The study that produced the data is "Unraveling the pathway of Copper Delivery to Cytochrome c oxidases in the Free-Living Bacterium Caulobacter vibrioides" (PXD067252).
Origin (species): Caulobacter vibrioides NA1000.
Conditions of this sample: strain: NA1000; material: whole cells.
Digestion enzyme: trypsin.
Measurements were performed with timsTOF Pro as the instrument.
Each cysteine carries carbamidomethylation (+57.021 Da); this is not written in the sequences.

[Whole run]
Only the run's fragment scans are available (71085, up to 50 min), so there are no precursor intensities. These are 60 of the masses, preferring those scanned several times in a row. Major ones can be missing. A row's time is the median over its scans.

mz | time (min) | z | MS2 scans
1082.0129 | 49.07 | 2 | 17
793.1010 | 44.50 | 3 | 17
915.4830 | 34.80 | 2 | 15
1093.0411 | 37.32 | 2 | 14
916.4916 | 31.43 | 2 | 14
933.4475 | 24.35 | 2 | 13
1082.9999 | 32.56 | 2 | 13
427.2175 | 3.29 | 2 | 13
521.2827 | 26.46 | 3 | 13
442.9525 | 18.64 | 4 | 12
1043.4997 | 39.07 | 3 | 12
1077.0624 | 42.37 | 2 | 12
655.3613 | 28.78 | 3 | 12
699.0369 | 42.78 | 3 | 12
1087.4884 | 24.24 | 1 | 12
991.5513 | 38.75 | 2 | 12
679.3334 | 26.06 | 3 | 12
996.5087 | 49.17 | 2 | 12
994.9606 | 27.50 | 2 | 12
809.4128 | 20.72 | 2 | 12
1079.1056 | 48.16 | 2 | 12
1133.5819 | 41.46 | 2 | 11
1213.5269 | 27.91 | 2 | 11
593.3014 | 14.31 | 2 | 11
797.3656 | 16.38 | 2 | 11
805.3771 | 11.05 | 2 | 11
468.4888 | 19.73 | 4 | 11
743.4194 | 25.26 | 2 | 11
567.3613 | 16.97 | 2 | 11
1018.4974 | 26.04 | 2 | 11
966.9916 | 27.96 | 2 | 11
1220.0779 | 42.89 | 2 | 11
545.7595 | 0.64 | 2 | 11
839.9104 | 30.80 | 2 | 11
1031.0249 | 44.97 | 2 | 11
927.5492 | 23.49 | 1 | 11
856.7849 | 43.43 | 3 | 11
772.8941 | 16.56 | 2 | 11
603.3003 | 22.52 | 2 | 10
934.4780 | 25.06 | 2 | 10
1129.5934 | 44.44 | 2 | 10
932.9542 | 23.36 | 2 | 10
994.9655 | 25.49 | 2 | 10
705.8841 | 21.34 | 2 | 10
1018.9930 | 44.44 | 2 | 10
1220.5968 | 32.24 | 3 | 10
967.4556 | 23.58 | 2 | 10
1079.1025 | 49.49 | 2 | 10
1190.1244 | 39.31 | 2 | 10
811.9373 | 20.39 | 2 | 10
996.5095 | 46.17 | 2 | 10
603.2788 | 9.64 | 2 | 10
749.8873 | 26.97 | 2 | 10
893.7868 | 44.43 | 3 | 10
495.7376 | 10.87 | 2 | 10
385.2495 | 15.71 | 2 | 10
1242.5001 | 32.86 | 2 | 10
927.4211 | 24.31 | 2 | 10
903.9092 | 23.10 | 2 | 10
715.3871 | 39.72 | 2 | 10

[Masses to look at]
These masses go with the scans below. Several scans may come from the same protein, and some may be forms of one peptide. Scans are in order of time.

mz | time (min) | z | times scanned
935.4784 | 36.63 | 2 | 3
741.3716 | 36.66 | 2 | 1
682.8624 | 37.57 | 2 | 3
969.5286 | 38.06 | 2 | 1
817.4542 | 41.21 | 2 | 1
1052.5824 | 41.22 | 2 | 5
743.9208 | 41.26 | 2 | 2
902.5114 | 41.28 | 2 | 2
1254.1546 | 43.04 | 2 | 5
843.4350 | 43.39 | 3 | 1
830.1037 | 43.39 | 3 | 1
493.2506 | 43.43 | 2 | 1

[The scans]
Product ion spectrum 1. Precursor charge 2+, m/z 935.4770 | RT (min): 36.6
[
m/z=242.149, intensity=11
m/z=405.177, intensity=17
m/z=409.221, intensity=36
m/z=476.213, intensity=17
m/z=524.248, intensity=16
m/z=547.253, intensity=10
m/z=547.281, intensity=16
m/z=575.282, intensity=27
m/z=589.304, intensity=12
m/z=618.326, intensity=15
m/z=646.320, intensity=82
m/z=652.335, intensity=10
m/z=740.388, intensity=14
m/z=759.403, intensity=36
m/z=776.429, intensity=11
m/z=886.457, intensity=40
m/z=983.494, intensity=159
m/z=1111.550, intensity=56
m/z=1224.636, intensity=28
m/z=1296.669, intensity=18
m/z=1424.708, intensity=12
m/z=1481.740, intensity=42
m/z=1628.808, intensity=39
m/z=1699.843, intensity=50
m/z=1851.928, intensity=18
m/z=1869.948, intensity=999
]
What each peak is: parent = 1869.948, y8 = 983.494, b7 = 646.320, y9 = 1111.550, y15 = 1699.843, y13 = 1481.740, y14 = 1628.808, y3 = 409.221, b8 = 759.403, y10 = 1224.636, b6 = 575.282, AFGE internal = 405.177, y9-H2O 2+ = 547.281, y4 = 524.248, a7 = 618.326, y12 = 1424.708, b3 = 242.149, y5 = 652.335
Suggested sequence: AVAFGEALQPSFKDYAR
Confidence: firm
Protein: Serine hydroxymethyltransferase (glyA, Q9A8J6)

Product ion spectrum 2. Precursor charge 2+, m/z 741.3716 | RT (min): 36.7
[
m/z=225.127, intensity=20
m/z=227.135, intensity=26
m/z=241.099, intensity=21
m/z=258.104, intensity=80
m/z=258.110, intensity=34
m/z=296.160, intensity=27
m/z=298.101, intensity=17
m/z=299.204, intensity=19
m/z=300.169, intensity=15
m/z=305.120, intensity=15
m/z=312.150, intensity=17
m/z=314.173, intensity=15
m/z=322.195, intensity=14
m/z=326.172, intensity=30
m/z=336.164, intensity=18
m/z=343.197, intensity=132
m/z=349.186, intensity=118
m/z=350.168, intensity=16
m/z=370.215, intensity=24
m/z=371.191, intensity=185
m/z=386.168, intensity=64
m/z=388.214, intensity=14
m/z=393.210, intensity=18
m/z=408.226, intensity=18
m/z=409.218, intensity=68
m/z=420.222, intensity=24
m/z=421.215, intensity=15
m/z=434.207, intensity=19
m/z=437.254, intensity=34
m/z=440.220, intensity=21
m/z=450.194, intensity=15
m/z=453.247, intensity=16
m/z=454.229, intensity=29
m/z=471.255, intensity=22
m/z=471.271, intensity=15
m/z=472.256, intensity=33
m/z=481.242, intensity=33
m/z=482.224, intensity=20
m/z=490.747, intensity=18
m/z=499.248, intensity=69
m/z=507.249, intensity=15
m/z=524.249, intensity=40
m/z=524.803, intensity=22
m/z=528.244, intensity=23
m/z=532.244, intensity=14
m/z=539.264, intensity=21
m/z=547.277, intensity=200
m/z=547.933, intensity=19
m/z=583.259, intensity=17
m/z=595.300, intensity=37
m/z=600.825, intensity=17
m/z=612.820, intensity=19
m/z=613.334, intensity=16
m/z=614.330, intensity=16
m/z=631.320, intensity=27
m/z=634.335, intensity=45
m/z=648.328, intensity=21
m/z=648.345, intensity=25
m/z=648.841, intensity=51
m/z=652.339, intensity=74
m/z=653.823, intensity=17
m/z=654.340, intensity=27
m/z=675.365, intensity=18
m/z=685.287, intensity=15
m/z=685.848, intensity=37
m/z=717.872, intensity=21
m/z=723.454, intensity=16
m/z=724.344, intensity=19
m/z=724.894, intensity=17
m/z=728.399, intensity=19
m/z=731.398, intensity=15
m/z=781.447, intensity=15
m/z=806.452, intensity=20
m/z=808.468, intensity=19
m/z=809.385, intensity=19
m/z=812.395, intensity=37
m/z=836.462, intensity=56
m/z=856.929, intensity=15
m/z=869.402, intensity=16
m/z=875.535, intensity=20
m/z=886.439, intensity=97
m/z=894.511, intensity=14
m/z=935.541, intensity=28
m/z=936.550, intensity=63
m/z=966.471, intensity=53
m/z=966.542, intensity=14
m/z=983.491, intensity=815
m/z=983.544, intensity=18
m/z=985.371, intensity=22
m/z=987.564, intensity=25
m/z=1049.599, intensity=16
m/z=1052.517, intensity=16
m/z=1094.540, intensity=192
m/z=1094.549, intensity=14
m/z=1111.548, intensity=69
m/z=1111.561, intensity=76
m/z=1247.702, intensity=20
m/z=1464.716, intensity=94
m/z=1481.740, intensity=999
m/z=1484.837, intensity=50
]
Compared with scan 1, the neutral mass is about 388.21 Da lighter. Shared peaks include scan 1's y3, y4, y5, y8 and y9. Shifted by that mass: scan 1's b7 to 258.110 (b3 here), b8 to 371.191 (b4 here).
What each peak is: parent = 1481.740, y8 = 983.491, y9-H2O 2+ = 547.277, b4 = 371.191, a4 = 343.197, y7 = 886.439, y5 = 652.339, y9 = 1111.548, b5 = 499.248, y3 = 409.218, y8-NH3 = 966.471, y5-H2O = 634.335, y4 = 524.249, b8-H2O = 812.395, b3 = 258.110, b5-H2O = 481.242, y11 2+ = 648.345, a5 = 471.255, b5-NH3 = 482.224, y10 2+ = 612.820
Suggested sequence: GEALQPSFKDYAR
Confidence: firm
Protein: Serine hydroxymethyltransferase (glyA, Q9A8J6)

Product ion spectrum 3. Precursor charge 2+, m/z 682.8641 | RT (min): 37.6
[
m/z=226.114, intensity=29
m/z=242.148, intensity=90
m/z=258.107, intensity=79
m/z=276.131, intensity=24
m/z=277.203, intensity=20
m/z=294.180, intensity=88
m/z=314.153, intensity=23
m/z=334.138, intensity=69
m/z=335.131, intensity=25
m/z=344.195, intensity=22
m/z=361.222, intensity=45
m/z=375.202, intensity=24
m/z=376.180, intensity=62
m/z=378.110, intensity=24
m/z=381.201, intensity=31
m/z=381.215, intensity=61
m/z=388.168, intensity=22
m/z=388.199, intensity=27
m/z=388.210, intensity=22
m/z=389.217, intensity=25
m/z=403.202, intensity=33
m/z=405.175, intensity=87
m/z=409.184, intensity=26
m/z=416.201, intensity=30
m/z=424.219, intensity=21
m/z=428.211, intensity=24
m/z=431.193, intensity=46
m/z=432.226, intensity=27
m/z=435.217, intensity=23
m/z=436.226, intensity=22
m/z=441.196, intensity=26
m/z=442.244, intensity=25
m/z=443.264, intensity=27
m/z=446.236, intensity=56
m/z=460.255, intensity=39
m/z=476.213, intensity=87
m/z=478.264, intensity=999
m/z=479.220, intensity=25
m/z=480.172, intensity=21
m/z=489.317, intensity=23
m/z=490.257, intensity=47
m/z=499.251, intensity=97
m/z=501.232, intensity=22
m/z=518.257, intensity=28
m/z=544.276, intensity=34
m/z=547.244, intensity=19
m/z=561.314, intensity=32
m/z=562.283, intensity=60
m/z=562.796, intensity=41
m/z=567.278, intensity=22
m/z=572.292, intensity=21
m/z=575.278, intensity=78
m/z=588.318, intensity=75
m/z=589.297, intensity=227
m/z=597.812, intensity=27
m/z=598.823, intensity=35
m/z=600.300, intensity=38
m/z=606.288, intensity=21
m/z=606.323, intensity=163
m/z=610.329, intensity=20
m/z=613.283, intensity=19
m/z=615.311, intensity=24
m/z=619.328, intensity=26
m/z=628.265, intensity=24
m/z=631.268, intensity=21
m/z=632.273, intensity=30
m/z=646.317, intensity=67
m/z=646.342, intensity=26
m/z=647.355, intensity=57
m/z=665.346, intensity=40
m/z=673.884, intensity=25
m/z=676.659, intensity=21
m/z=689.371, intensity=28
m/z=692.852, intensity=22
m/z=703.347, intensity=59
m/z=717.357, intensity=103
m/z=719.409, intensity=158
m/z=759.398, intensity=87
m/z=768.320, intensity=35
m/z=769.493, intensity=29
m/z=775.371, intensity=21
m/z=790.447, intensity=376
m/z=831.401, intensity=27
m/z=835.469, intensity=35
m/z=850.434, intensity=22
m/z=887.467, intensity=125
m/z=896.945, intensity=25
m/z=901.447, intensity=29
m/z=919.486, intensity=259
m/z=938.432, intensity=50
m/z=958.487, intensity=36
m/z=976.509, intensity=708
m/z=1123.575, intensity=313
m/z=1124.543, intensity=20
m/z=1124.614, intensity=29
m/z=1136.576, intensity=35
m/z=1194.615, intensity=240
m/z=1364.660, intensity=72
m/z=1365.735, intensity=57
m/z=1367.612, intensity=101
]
Relative to scan 1, the neutral mass is about 505.23 Da lighter. Shared peaks include scan 1's b3, b6, b7 and b8. Moved by the same mass: that scan's y8 to 478.264 (y4 here), y9 to 606.323 (y5 here), y10 to 719.409 (y6 here), y12 to 919.486 (y8 here), y13 to 976.509 (y9 here).
What each peak is: y4 = 478.264, y9 = 976.509, y7 = 790.447, y10 = 1123.575, y8 = 919.486, y11 = 1194.615, y5-NH3 = 589.297, y5 = 606.323, y6 = 719.409, b9 = 887.467, b3 = 242.148, y2 = 294.180, b8 = 759.398, AFGE internal = 405.175, GEA internal = 258.107, b6 = 575.278, y5-H2O = 588.318, FGE internal = 334.138, b7 = 646.317, y3 = 381.215, y10 2+ = 562.283, y12 2+ = 647.355, b5 = 446.236, a4 = 361.222, y8 2+ = 460.255, y9-H2O = 958.487, y11 2+ = 597.812, b4 = 389.217, AFG internal = 276.131, VAFG internal = 375.202
Suggested sequence: AVAFGEALQPSFK
Confidence: firm
Protein: Serine hydroxymethyltransferase (glyA, Q9A8J6)

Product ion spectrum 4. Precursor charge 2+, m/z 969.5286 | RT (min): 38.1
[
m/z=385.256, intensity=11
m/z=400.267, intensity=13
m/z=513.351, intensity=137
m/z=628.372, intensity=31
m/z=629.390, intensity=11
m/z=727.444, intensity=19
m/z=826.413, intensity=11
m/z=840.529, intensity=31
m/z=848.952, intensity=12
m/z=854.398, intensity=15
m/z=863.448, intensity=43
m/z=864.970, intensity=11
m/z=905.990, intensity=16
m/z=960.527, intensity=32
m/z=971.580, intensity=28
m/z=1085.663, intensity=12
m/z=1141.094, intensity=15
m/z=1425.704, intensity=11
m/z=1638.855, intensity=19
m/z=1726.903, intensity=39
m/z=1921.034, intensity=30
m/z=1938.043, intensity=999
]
What each peak is: parent = 1938.043, y4 = 513.351, y16 2+ = 863.448, parent-H2O 2+ = 960.527, y7 = 840.529, y5 = 628.372, y8 = 971.580, y6 = 727.444, y15 = 1638.855, b9 = 854.398, y3 = 400.267, b14 = 1425.704
Suggested sequence: IVSGGTDSHLMLVDLRPK
Confidence: firm
Protein: Serine hydroxymethyltransferase (glyA, Q9A8J6)

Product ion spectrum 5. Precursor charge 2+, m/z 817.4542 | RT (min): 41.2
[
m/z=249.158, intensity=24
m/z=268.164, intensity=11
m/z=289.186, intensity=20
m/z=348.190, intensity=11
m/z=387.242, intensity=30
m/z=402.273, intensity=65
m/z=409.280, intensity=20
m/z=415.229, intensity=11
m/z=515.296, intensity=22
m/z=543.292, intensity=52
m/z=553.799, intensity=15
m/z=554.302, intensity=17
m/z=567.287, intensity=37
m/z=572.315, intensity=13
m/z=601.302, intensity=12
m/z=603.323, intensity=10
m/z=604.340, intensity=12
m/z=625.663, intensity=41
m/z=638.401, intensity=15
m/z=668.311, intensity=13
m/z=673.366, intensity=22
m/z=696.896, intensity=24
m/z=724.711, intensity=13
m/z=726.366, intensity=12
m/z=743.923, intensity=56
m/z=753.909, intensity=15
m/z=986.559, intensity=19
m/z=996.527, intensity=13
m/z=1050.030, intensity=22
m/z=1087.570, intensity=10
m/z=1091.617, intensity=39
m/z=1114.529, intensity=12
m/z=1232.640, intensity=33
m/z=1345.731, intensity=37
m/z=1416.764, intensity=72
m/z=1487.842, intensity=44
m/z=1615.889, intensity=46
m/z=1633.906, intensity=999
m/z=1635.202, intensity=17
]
What each peak is: parent = 1633.906, b14 = 1416.764, y4 = 402.273, y15 2+ = 743.923, b5 = 543.292, y11 = 1091.617, b11 2+ = 567.287, b13 = 1345.731, b12 = 1232.640, a4 = 387.242, b13 2+ = 673.366, a5 = 515.296, y3 = 289.186, y6 = 638.401, b10 = 996.527, b4 = 415.229, PGL internal = 268.164
Suggested sequence: FPGLQGGPLEHVIAAK
Confidence: firm
Protein: Serine hydroxymethyltransferase (glyA, Q9A8J6)

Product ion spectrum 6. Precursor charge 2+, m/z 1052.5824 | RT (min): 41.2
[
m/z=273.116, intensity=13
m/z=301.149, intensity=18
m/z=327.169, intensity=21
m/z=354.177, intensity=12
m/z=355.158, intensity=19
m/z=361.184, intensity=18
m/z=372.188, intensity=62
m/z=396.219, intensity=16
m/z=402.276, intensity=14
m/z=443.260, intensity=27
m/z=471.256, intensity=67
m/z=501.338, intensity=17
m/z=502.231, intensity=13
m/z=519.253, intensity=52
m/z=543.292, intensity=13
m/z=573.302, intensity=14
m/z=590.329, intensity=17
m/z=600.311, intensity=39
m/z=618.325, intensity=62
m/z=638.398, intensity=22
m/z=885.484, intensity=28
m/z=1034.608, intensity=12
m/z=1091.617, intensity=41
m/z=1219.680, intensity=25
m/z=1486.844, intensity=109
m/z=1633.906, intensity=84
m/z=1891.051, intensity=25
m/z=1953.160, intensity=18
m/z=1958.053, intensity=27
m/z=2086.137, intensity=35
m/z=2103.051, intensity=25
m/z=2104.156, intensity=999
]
Relative to scan 5, the neutral mass is about 470.26 Da heavier. The peaks in common include that scan's y4, y6 and y11. Moved by the same mass: scan 5's b4 to 885.484 (b9 here).
What each peak is: parent = 2104.156, y15 = 1486.844, y16 = 1633.906, b5 = 471.256, b4 = 372.188, b6 = 618.325, y11 = 1091.617, b6-H2O = 600.311, b9 = 885.484, a5 = 443.260, b20 = 1958.053, y12 = 1219.680, y19 = 1891.051, y6 = 638.398, b4-NH3 = 355.158, b3 = 301.149, y5 = 501.338, a6 = 590.329, y4 = 402.276, y10 = 1034.608, b4-H2O = 354.177
Suggested sequence: VNSAVFPGLQGGPLEHVIAAK
Confidence: firm
Protein: Serine hydroxymethyltransferase (glyA, Q9A8J6)

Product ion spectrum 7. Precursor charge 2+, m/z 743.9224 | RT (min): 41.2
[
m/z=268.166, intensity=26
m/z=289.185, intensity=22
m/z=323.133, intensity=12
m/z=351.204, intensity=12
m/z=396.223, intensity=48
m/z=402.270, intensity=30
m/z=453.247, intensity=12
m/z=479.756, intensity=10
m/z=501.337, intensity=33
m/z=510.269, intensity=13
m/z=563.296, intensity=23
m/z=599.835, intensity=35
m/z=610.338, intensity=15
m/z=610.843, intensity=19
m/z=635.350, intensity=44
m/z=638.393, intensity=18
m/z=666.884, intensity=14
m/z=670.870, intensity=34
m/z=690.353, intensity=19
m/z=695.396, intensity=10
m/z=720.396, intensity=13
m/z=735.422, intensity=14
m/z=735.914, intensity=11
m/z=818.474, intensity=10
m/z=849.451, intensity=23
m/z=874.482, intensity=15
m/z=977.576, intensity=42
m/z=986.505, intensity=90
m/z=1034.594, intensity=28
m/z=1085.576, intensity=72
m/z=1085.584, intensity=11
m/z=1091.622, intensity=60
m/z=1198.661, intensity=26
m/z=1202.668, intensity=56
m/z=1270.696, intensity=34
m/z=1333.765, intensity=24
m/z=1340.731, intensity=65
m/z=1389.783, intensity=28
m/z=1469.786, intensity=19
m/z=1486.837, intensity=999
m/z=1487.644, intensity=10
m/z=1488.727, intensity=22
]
Compared with scan 5, this peptide measures about 147.06 Da lighter. Recurring here: that scan's y3, y4, y6 and y11. Shifted by that mass: scan 5's b4 to 268.166 (b3 here), b5 to 396.223 (b4 here), b10 to 849.451 (b9 here), b12 to 1085.576 (b11 here), b13 to 1198.661 (b12 here).
What each peak is: parent = 1486.837, b10 = 986.505, b11 = 1085.576, b14 = 1340.731, y11 = 1091.622, y12-NH3 = 1202.668, b4 = 396.223, b13 2+ = 635.350, y9 = 977.576, b12 2+ = 599.835, b14 2+ = 670.870, y5 = 501.337, y4 = 402.270, y14 = 1389.783, y10 = 1034.594, b3 = 268.166, b12 = 1198.661, b9 = 849.451, y3 = 289.185, y12 2+ 13C = 610.843, y6 = 638.393, y12 2+ = 610.338, parent-NH3 2+ = 735.422, y13 2+ = 666.884, b8 = 720.396, b6 = 510.269, b5 = 453.247, y14 2+ = 695.396
Suggested sequence: PGLQGGPLEHVIAAK
Confidence: firm
Protein: Serine hydroxymethyltransferase (glyA, Q9A8J6)

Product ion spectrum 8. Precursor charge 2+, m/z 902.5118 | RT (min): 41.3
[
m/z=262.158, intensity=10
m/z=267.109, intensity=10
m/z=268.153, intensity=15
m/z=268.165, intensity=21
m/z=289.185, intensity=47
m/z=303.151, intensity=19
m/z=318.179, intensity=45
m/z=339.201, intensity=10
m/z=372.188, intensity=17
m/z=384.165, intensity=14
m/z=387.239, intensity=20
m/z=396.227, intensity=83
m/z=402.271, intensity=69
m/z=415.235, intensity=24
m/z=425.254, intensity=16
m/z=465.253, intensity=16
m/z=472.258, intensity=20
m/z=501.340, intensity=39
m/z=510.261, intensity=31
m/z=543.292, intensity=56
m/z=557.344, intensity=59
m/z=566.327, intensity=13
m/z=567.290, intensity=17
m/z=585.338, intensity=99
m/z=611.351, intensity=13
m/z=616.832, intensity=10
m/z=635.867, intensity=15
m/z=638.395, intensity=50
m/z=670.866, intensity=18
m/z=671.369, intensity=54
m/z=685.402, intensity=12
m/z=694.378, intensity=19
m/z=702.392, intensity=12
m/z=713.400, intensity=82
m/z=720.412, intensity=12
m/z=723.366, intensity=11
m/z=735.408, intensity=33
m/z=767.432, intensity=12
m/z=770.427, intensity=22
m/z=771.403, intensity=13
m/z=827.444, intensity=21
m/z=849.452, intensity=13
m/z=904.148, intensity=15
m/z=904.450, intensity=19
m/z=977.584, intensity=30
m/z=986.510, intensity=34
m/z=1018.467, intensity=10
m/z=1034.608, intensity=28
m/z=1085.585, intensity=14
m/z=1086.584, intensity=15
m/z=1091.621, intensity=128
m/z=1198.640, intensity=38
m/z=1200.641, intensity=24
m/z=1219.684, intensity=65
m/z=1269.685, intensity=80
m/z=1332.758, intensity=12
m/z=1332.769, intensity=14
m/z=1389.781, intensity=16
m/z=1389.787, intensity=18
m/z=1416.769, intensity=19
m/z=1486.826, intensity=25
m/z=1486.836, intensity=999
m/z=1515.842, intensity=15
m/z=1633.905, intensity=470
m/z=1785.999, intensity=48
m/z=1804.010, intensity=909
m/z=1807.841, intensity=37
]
Against scan 5, this peptide measures about 170.12 Da heavier. Shared peaks include scan 5's y3, y4, y6 and y11. Shifted by that mass: that scan's b4 to 585.338 (b6 here), b5 to 713.400 (b7 here), b13 to 1515.842 (b15 here).
What each peak is: y15 = 1486.836, parent = 1804.010, y16 = 1633.905, y11 = 1091.621, b6 = 585.338, PGLQ internal = 396.227, b7 = 713.400, y4 = 402.271, y12 = 1219.684, a6 = 557.344, y6 = 638.395, y3 = 289.185, b3 = 318.179, y5 = 501.340, y15-NH3 2+ = 735.408, y9 = 977.584, y10 = 1034.608, b4 = 415.235, b8 = 770.427, b9 = 827.444, PGL internal = 268.165, b5 = 472.258, a4 = 387.239, y14 = 1389.787, b15 = 1515.842, a7 = 685.402, y7 = 767.432, y13 = 1332.758, EH internal = 267.109
Suggested sequence: AVFPGLQGGPLEHVIAAK
Confidence: firm
Protein: Serine hydroxymethyltransferase (glyA, Q9A8J6)

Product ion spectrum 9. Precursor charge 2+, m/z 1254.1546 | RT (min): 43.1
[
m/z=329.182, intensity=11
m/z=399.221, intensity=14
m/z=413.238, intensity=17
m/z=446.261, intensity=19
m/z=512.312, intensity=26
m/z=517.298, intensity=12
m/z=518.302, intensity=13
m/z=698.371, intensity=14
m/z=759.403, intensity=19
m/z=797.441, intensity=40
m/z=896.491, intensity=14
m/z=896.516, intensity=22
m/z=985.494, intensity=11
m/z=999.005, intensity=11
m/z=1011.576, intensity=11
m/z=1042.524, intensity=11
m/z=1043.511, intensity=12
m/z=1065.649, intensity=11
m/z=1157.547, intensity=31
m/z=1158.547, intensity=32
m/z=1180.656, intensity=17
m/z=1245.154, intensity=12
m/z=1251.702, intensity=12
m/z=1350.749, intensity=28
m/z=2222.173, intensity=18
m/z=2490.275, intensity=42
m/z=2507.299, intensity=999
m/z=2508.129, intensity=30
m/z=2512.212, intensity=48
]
What each peak is: parent = 2507.299, b8 = 797.441, y12 13C = 1158.547, y12 = 1157.547, b14 = 1350.749, b5 = 512.312, b9 = 896.516, y4 = 446.261, y8 = 759.403, y23 = 2222.173, GELI internal = 413.238, b12 = 1180.656, b7 = 698.371, b4 = 399.221, parent-H2O 2+ = 1245.154, y5 = 517.298, b13 = 1251.702, y11 = 1042.524, y3-H2O = 329.182, y10 = 985.494
Suggested sequence: VGELIGEVVNGLAVN[Deamidated]GPEGNAAVEAK
Confidence: firm
Protein: Serine hydroxymethyltransferase (glyA, Q9A8J6)

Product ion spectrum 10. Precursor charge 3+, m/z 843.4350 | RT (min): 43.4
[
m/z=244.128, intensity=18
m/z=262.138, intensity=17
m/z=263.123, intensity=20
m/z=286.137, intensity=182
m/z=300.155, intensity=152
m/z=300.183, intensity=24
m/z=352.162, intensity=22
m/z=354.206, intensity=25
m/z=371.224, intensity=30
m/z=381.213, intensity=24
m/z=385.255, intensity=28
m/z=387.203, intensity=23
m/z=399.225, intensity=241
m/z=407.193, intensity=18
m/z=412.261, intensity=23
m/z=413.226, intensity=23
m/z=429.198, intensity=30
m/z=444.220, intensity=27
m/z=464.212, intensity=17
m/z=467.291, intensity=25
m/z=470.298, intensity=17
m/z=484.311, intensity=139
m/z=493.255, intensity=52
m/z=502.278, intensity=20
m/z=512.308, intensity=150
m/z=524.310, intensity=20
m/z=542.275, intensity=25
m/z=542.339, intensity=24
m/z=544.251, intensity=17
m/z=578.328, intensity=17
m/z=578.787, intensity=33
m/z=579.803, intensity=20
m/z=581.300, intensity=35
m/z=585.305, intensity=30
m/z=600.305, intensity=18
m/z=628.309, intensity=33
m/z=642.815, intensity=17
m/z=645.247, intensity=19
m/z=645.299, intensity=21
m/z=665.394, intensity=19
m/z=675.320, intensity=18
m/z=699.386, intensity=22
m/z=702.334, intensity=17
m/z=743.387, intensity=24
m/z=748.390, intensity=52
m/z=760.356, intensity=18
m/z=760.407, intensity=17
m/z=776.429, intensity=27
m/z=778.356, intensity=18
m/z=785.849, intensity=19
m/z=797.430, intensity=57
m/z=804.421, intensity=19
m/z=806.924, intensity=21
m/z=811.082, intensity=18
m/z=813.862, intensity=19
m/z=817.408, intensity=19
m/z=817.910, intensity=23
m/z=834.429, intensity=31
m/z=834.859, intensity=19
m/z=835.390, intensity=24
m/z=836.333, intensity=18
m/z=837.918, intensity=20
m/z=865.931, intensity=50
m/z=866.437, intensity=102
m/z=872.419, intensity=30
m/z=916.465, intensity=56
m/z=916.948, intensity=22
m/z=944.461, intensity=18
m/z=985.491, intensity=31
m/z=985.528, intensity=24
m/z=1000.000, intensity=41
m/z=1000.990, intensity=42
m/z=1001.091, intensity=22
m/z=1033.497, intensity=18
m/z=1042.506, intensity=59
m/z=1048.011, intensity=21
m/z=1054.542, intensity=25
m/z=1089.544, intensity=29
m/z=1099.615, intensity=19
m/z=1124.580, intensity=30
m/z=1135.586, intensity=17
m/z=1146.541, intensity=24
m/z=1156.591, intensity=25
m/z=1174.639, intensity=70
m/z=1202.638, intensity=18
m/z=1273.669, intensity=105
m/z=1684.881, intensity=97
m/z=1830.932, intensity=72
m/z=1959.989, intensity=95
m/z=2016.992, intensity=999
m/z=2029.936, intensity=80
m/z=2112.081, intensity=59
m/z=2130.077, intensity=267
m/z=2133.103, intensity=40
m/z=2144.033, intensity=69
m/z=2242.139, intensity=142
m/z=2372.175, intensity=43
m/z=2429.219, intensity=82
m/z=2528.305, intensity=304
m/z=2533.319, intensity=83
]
What each peak is: nothing assigned
Suggested sequence: unidentified

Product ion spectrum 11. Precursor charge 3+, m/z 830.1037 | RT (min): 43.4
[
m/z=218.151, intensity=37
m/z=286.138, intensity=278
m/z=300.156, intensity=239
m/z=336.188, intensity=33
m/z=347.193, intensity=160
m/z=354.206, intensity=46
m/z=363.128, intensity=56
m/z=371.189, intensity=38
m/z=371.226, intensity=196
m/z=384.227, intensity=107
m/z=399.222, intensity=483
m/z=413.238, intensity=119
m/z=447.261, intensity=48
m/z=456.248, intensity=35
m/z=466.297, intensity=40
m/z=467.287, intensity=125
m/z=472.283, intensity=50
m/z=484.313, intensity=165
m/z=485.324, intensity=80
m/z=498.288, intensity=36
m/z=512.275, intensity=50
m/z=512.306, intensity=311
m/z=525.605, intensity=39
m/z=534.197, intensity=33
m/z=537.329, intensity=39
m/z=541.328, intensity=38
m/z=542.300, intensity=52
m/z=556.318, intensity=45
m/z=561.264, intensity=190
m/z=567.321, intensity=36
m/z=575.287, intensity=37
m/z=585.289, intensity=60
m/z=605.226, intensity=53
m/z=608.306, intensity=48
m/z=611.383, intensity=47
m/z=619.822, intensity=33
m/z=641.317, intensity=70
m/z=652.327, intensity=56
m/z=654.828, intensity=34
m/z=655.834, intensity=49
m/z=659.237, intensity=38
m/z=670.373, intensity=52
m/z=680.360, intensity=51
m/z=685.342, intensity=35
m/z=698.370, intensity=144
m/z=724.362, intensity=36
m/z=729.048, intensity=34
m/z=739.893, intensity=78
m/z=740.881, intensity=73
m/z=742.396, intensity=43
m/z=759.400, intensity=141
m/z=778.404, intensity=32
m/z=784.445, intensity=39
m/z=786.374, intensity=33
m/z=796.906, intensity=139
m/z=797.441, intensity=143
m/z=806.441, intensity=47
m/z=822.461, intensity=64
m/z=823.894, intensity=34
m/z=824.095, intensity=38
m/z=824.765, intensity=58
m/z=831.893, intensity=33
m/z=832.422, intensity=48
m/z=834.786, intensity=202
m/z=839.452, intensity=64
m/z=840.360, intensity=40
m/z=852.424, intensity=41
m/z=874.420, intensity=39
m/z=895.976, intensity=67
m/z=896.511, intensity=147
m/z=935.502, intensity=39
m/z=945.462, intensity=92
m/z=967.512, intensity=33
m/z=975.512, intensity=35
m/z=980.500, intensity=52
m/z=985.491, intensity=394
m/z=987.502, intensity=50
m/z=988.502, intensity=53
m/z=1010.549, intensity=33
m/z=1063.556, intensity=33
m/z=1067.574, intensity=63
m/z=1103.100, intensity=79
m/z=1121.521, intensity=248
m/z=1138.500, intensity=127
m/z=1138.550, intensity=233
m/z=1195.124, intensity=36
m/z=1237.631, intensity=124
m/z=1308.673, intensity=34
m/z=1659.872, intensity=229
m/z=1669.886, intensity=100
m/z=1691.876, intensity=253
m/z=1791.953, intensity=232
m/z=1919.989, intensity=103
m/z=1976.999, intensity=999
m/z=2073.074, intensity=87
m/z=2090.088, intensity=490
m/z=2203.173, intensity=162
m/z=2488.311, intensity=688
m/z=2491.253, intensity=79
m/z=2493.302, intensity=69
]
What each peak is: y21 = 1976.999, parent = 2488.311, y22 = 2090.088, b4 = 399.222, b5 = 512.306, b3 = 286.138, y18 = 1691.876, y12-NH3 = 1121.521, GEL internal = 300.156, y12 = 1138.550, y12-NH3 2+ = 561.264, a5 = 484.313, y23 = 2203.173, y3 = 347.193, b9 = 896.511, b7 = 698.370, b8 = 797.441, y8 = 759.400, y17 2+ = 796.906, y13 = 1237.631, GELI internal = 413.238, VNGL internal = 384.227, y20 = 1919.989, y22-NH3 = 2073.074, y16 2+ = 739.893, y19 2+ = 895.976, b11 = 1067.574, a7 = 670.373, y21-NH3 2+ = 980.500, b7-H2O = 680.360, y9-H2O = 852.424, parent-H2O 3+ = 824.095, y2 = 218.151, y25 2+ = 1195.124, y7-NH3 = 685.342, y14 2+ = 654.828, y14 = 1308.673, b10 = 1010.549
Suggested sequence: VGELIGEVVNGLAVNGPE[Dehydrated]GNAAVEAK
Confidence: tentative
Protein: Serine hydroxymethyltransferase (glyA, Q9A8J6), if the peptide is right

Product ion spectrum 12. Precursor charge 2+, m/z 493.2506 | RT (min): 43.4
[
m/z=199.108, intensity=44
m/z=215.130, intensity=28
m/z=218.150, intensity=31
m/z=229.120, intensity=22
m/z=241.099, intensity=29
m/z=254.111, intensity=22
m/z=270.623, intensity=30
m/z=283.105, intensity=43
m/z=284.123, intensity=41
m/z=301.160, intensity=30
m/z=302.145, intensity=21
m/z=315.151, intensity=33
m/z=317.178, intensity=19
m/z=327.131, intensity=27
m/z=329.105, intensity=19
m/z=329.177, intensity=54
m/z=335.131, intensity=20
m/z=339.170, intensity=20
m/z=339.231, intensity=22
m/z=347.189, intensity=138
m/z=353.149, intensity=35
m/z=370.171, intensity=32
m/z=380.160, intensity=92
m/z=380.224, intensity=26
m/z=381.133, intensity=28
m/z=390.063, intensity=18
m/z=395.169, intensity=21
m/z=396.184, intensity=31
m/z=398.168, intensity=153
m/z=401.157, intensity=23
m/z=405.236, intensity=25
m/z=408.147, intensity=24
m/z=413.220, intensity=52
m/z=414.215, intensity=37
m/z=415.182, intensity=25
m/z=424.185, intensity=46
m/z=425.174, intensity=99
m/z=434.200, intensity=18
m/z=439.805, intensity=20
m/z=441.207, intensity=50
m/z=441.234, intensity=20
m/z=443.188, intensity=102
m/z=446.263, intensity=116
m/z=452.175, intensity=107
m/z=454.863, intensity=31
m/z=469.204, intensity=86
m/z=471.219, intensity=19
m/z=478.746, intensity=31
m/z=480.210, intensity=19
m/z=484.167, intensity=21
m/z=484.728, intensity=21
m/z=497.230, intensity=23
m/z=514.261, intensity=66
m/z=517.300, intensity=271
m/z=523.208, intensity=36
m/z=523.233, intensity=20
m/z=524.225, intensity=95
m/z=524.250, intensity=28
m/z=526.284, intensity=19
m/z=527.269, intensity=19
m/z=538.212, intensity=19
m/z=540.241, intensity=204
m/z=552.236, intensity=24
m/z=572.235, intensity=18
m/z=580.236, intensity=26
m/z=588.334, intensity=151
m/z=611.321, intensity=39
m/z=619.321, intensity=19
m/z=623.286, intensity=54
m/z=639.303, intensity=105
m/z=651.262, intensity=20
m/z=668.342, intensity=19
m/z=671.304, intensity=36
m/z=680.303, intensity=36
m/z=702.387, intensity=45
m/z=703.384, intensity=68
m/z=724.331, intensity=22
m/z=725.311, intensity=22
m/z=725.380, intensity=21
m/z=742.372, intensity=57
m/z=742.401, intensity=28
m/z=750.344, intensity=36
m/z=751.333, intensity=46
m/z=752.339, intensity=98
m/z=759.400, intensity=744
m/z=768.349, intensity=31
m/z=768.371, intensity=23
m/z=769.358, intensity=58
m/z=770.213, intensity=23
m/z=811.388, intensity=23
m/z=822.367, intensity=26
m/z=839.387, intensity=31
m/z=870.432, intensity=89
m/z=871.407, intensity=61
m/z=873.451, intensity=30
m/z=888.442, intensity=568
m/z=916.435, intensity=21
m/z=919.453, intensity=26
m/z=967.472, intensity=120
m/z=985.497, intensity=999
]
Relative to scan 9, the neutral mass is about 1521.81 Da lighter. Recurring here: scan 9's y4, y5 and y8.
What each peak is: parent = 985.497, y8 = 759.400, y9 = 888.442, y5 = 517.300, b6 = 540.241, b4 = 398.168, y6 = 588.334, y3 = 347.189, y4 = 446.263, b5-NH3 = 452.175, b7 = 639.303, b4-H2O = 380.160, y9-H2O = 870.432, b5 = 469.204, y9-NH3 = 871.407, y8-NH3 = 742.372, y3-H2O = 329.177, a5 = 441.207, b8-NH3 = 751.333, y7 = 702.387, a2 = 199.108, b3 = 284.123, b6-NH3 = 523.208, b8-H2O = 750.344, a4 = 370.171, y2 = 218.150, b8 = 768.349, b9 = 839.387, b9-NH3 = 822.367, a9 = 811.388, VE internal = 229.120
Suggested sequence: PEGNAAVEAK
Confidence: firm
Protein: Serine hydroxymethyltransferase (glyA, Q9A8J6)

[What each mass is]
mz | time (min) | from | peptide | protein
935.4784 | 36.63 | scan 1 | AVAFGEALQPSFKDYAR | glyA
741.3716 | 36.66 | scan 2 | GEALQPSFKDYAR | glyA
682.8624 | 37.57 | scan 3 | AVAFGEALQPSFK | glyA
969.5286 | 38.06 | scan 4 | IVSGGTDSHLMLVDLRPK | glyA
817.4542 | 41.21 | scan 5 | FPGLQGGPLEHVIAAK | glyA
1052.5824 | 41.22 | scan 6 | VNSAVFPGLQGGPLEHVIAAK | glyA
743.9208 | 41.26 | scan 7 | PGLQGGPLEHVIAAK | glyA
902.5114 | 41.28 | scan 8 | AVFPGLQGGPLEHVIAAK | glyA
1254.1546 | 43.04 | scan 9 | VGELIGEVVNGLAVN[Deamidated]GPEGNAAVEAK | glyA
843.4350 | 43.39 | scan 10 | unlabelled | -
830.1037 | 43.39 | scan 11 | VGELIGEVVNGLAVNGPE[Dehydrated]GNAAVEAK (only a guess) | glyA, if the peptide is right
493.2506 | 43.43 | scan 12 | PEGNAAVEAK | glyA

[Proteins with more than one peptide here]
- Scans 1, 2, 3, 4, 5, 6, 7, 8, 9 and 12: 10 peptides of Serine hydroxymethyltransferase (glyA, Q9A8J6). These scans cover residues 258-295, 315-332 and 388-413 of its 429 residues. Scan 11 may belong here too.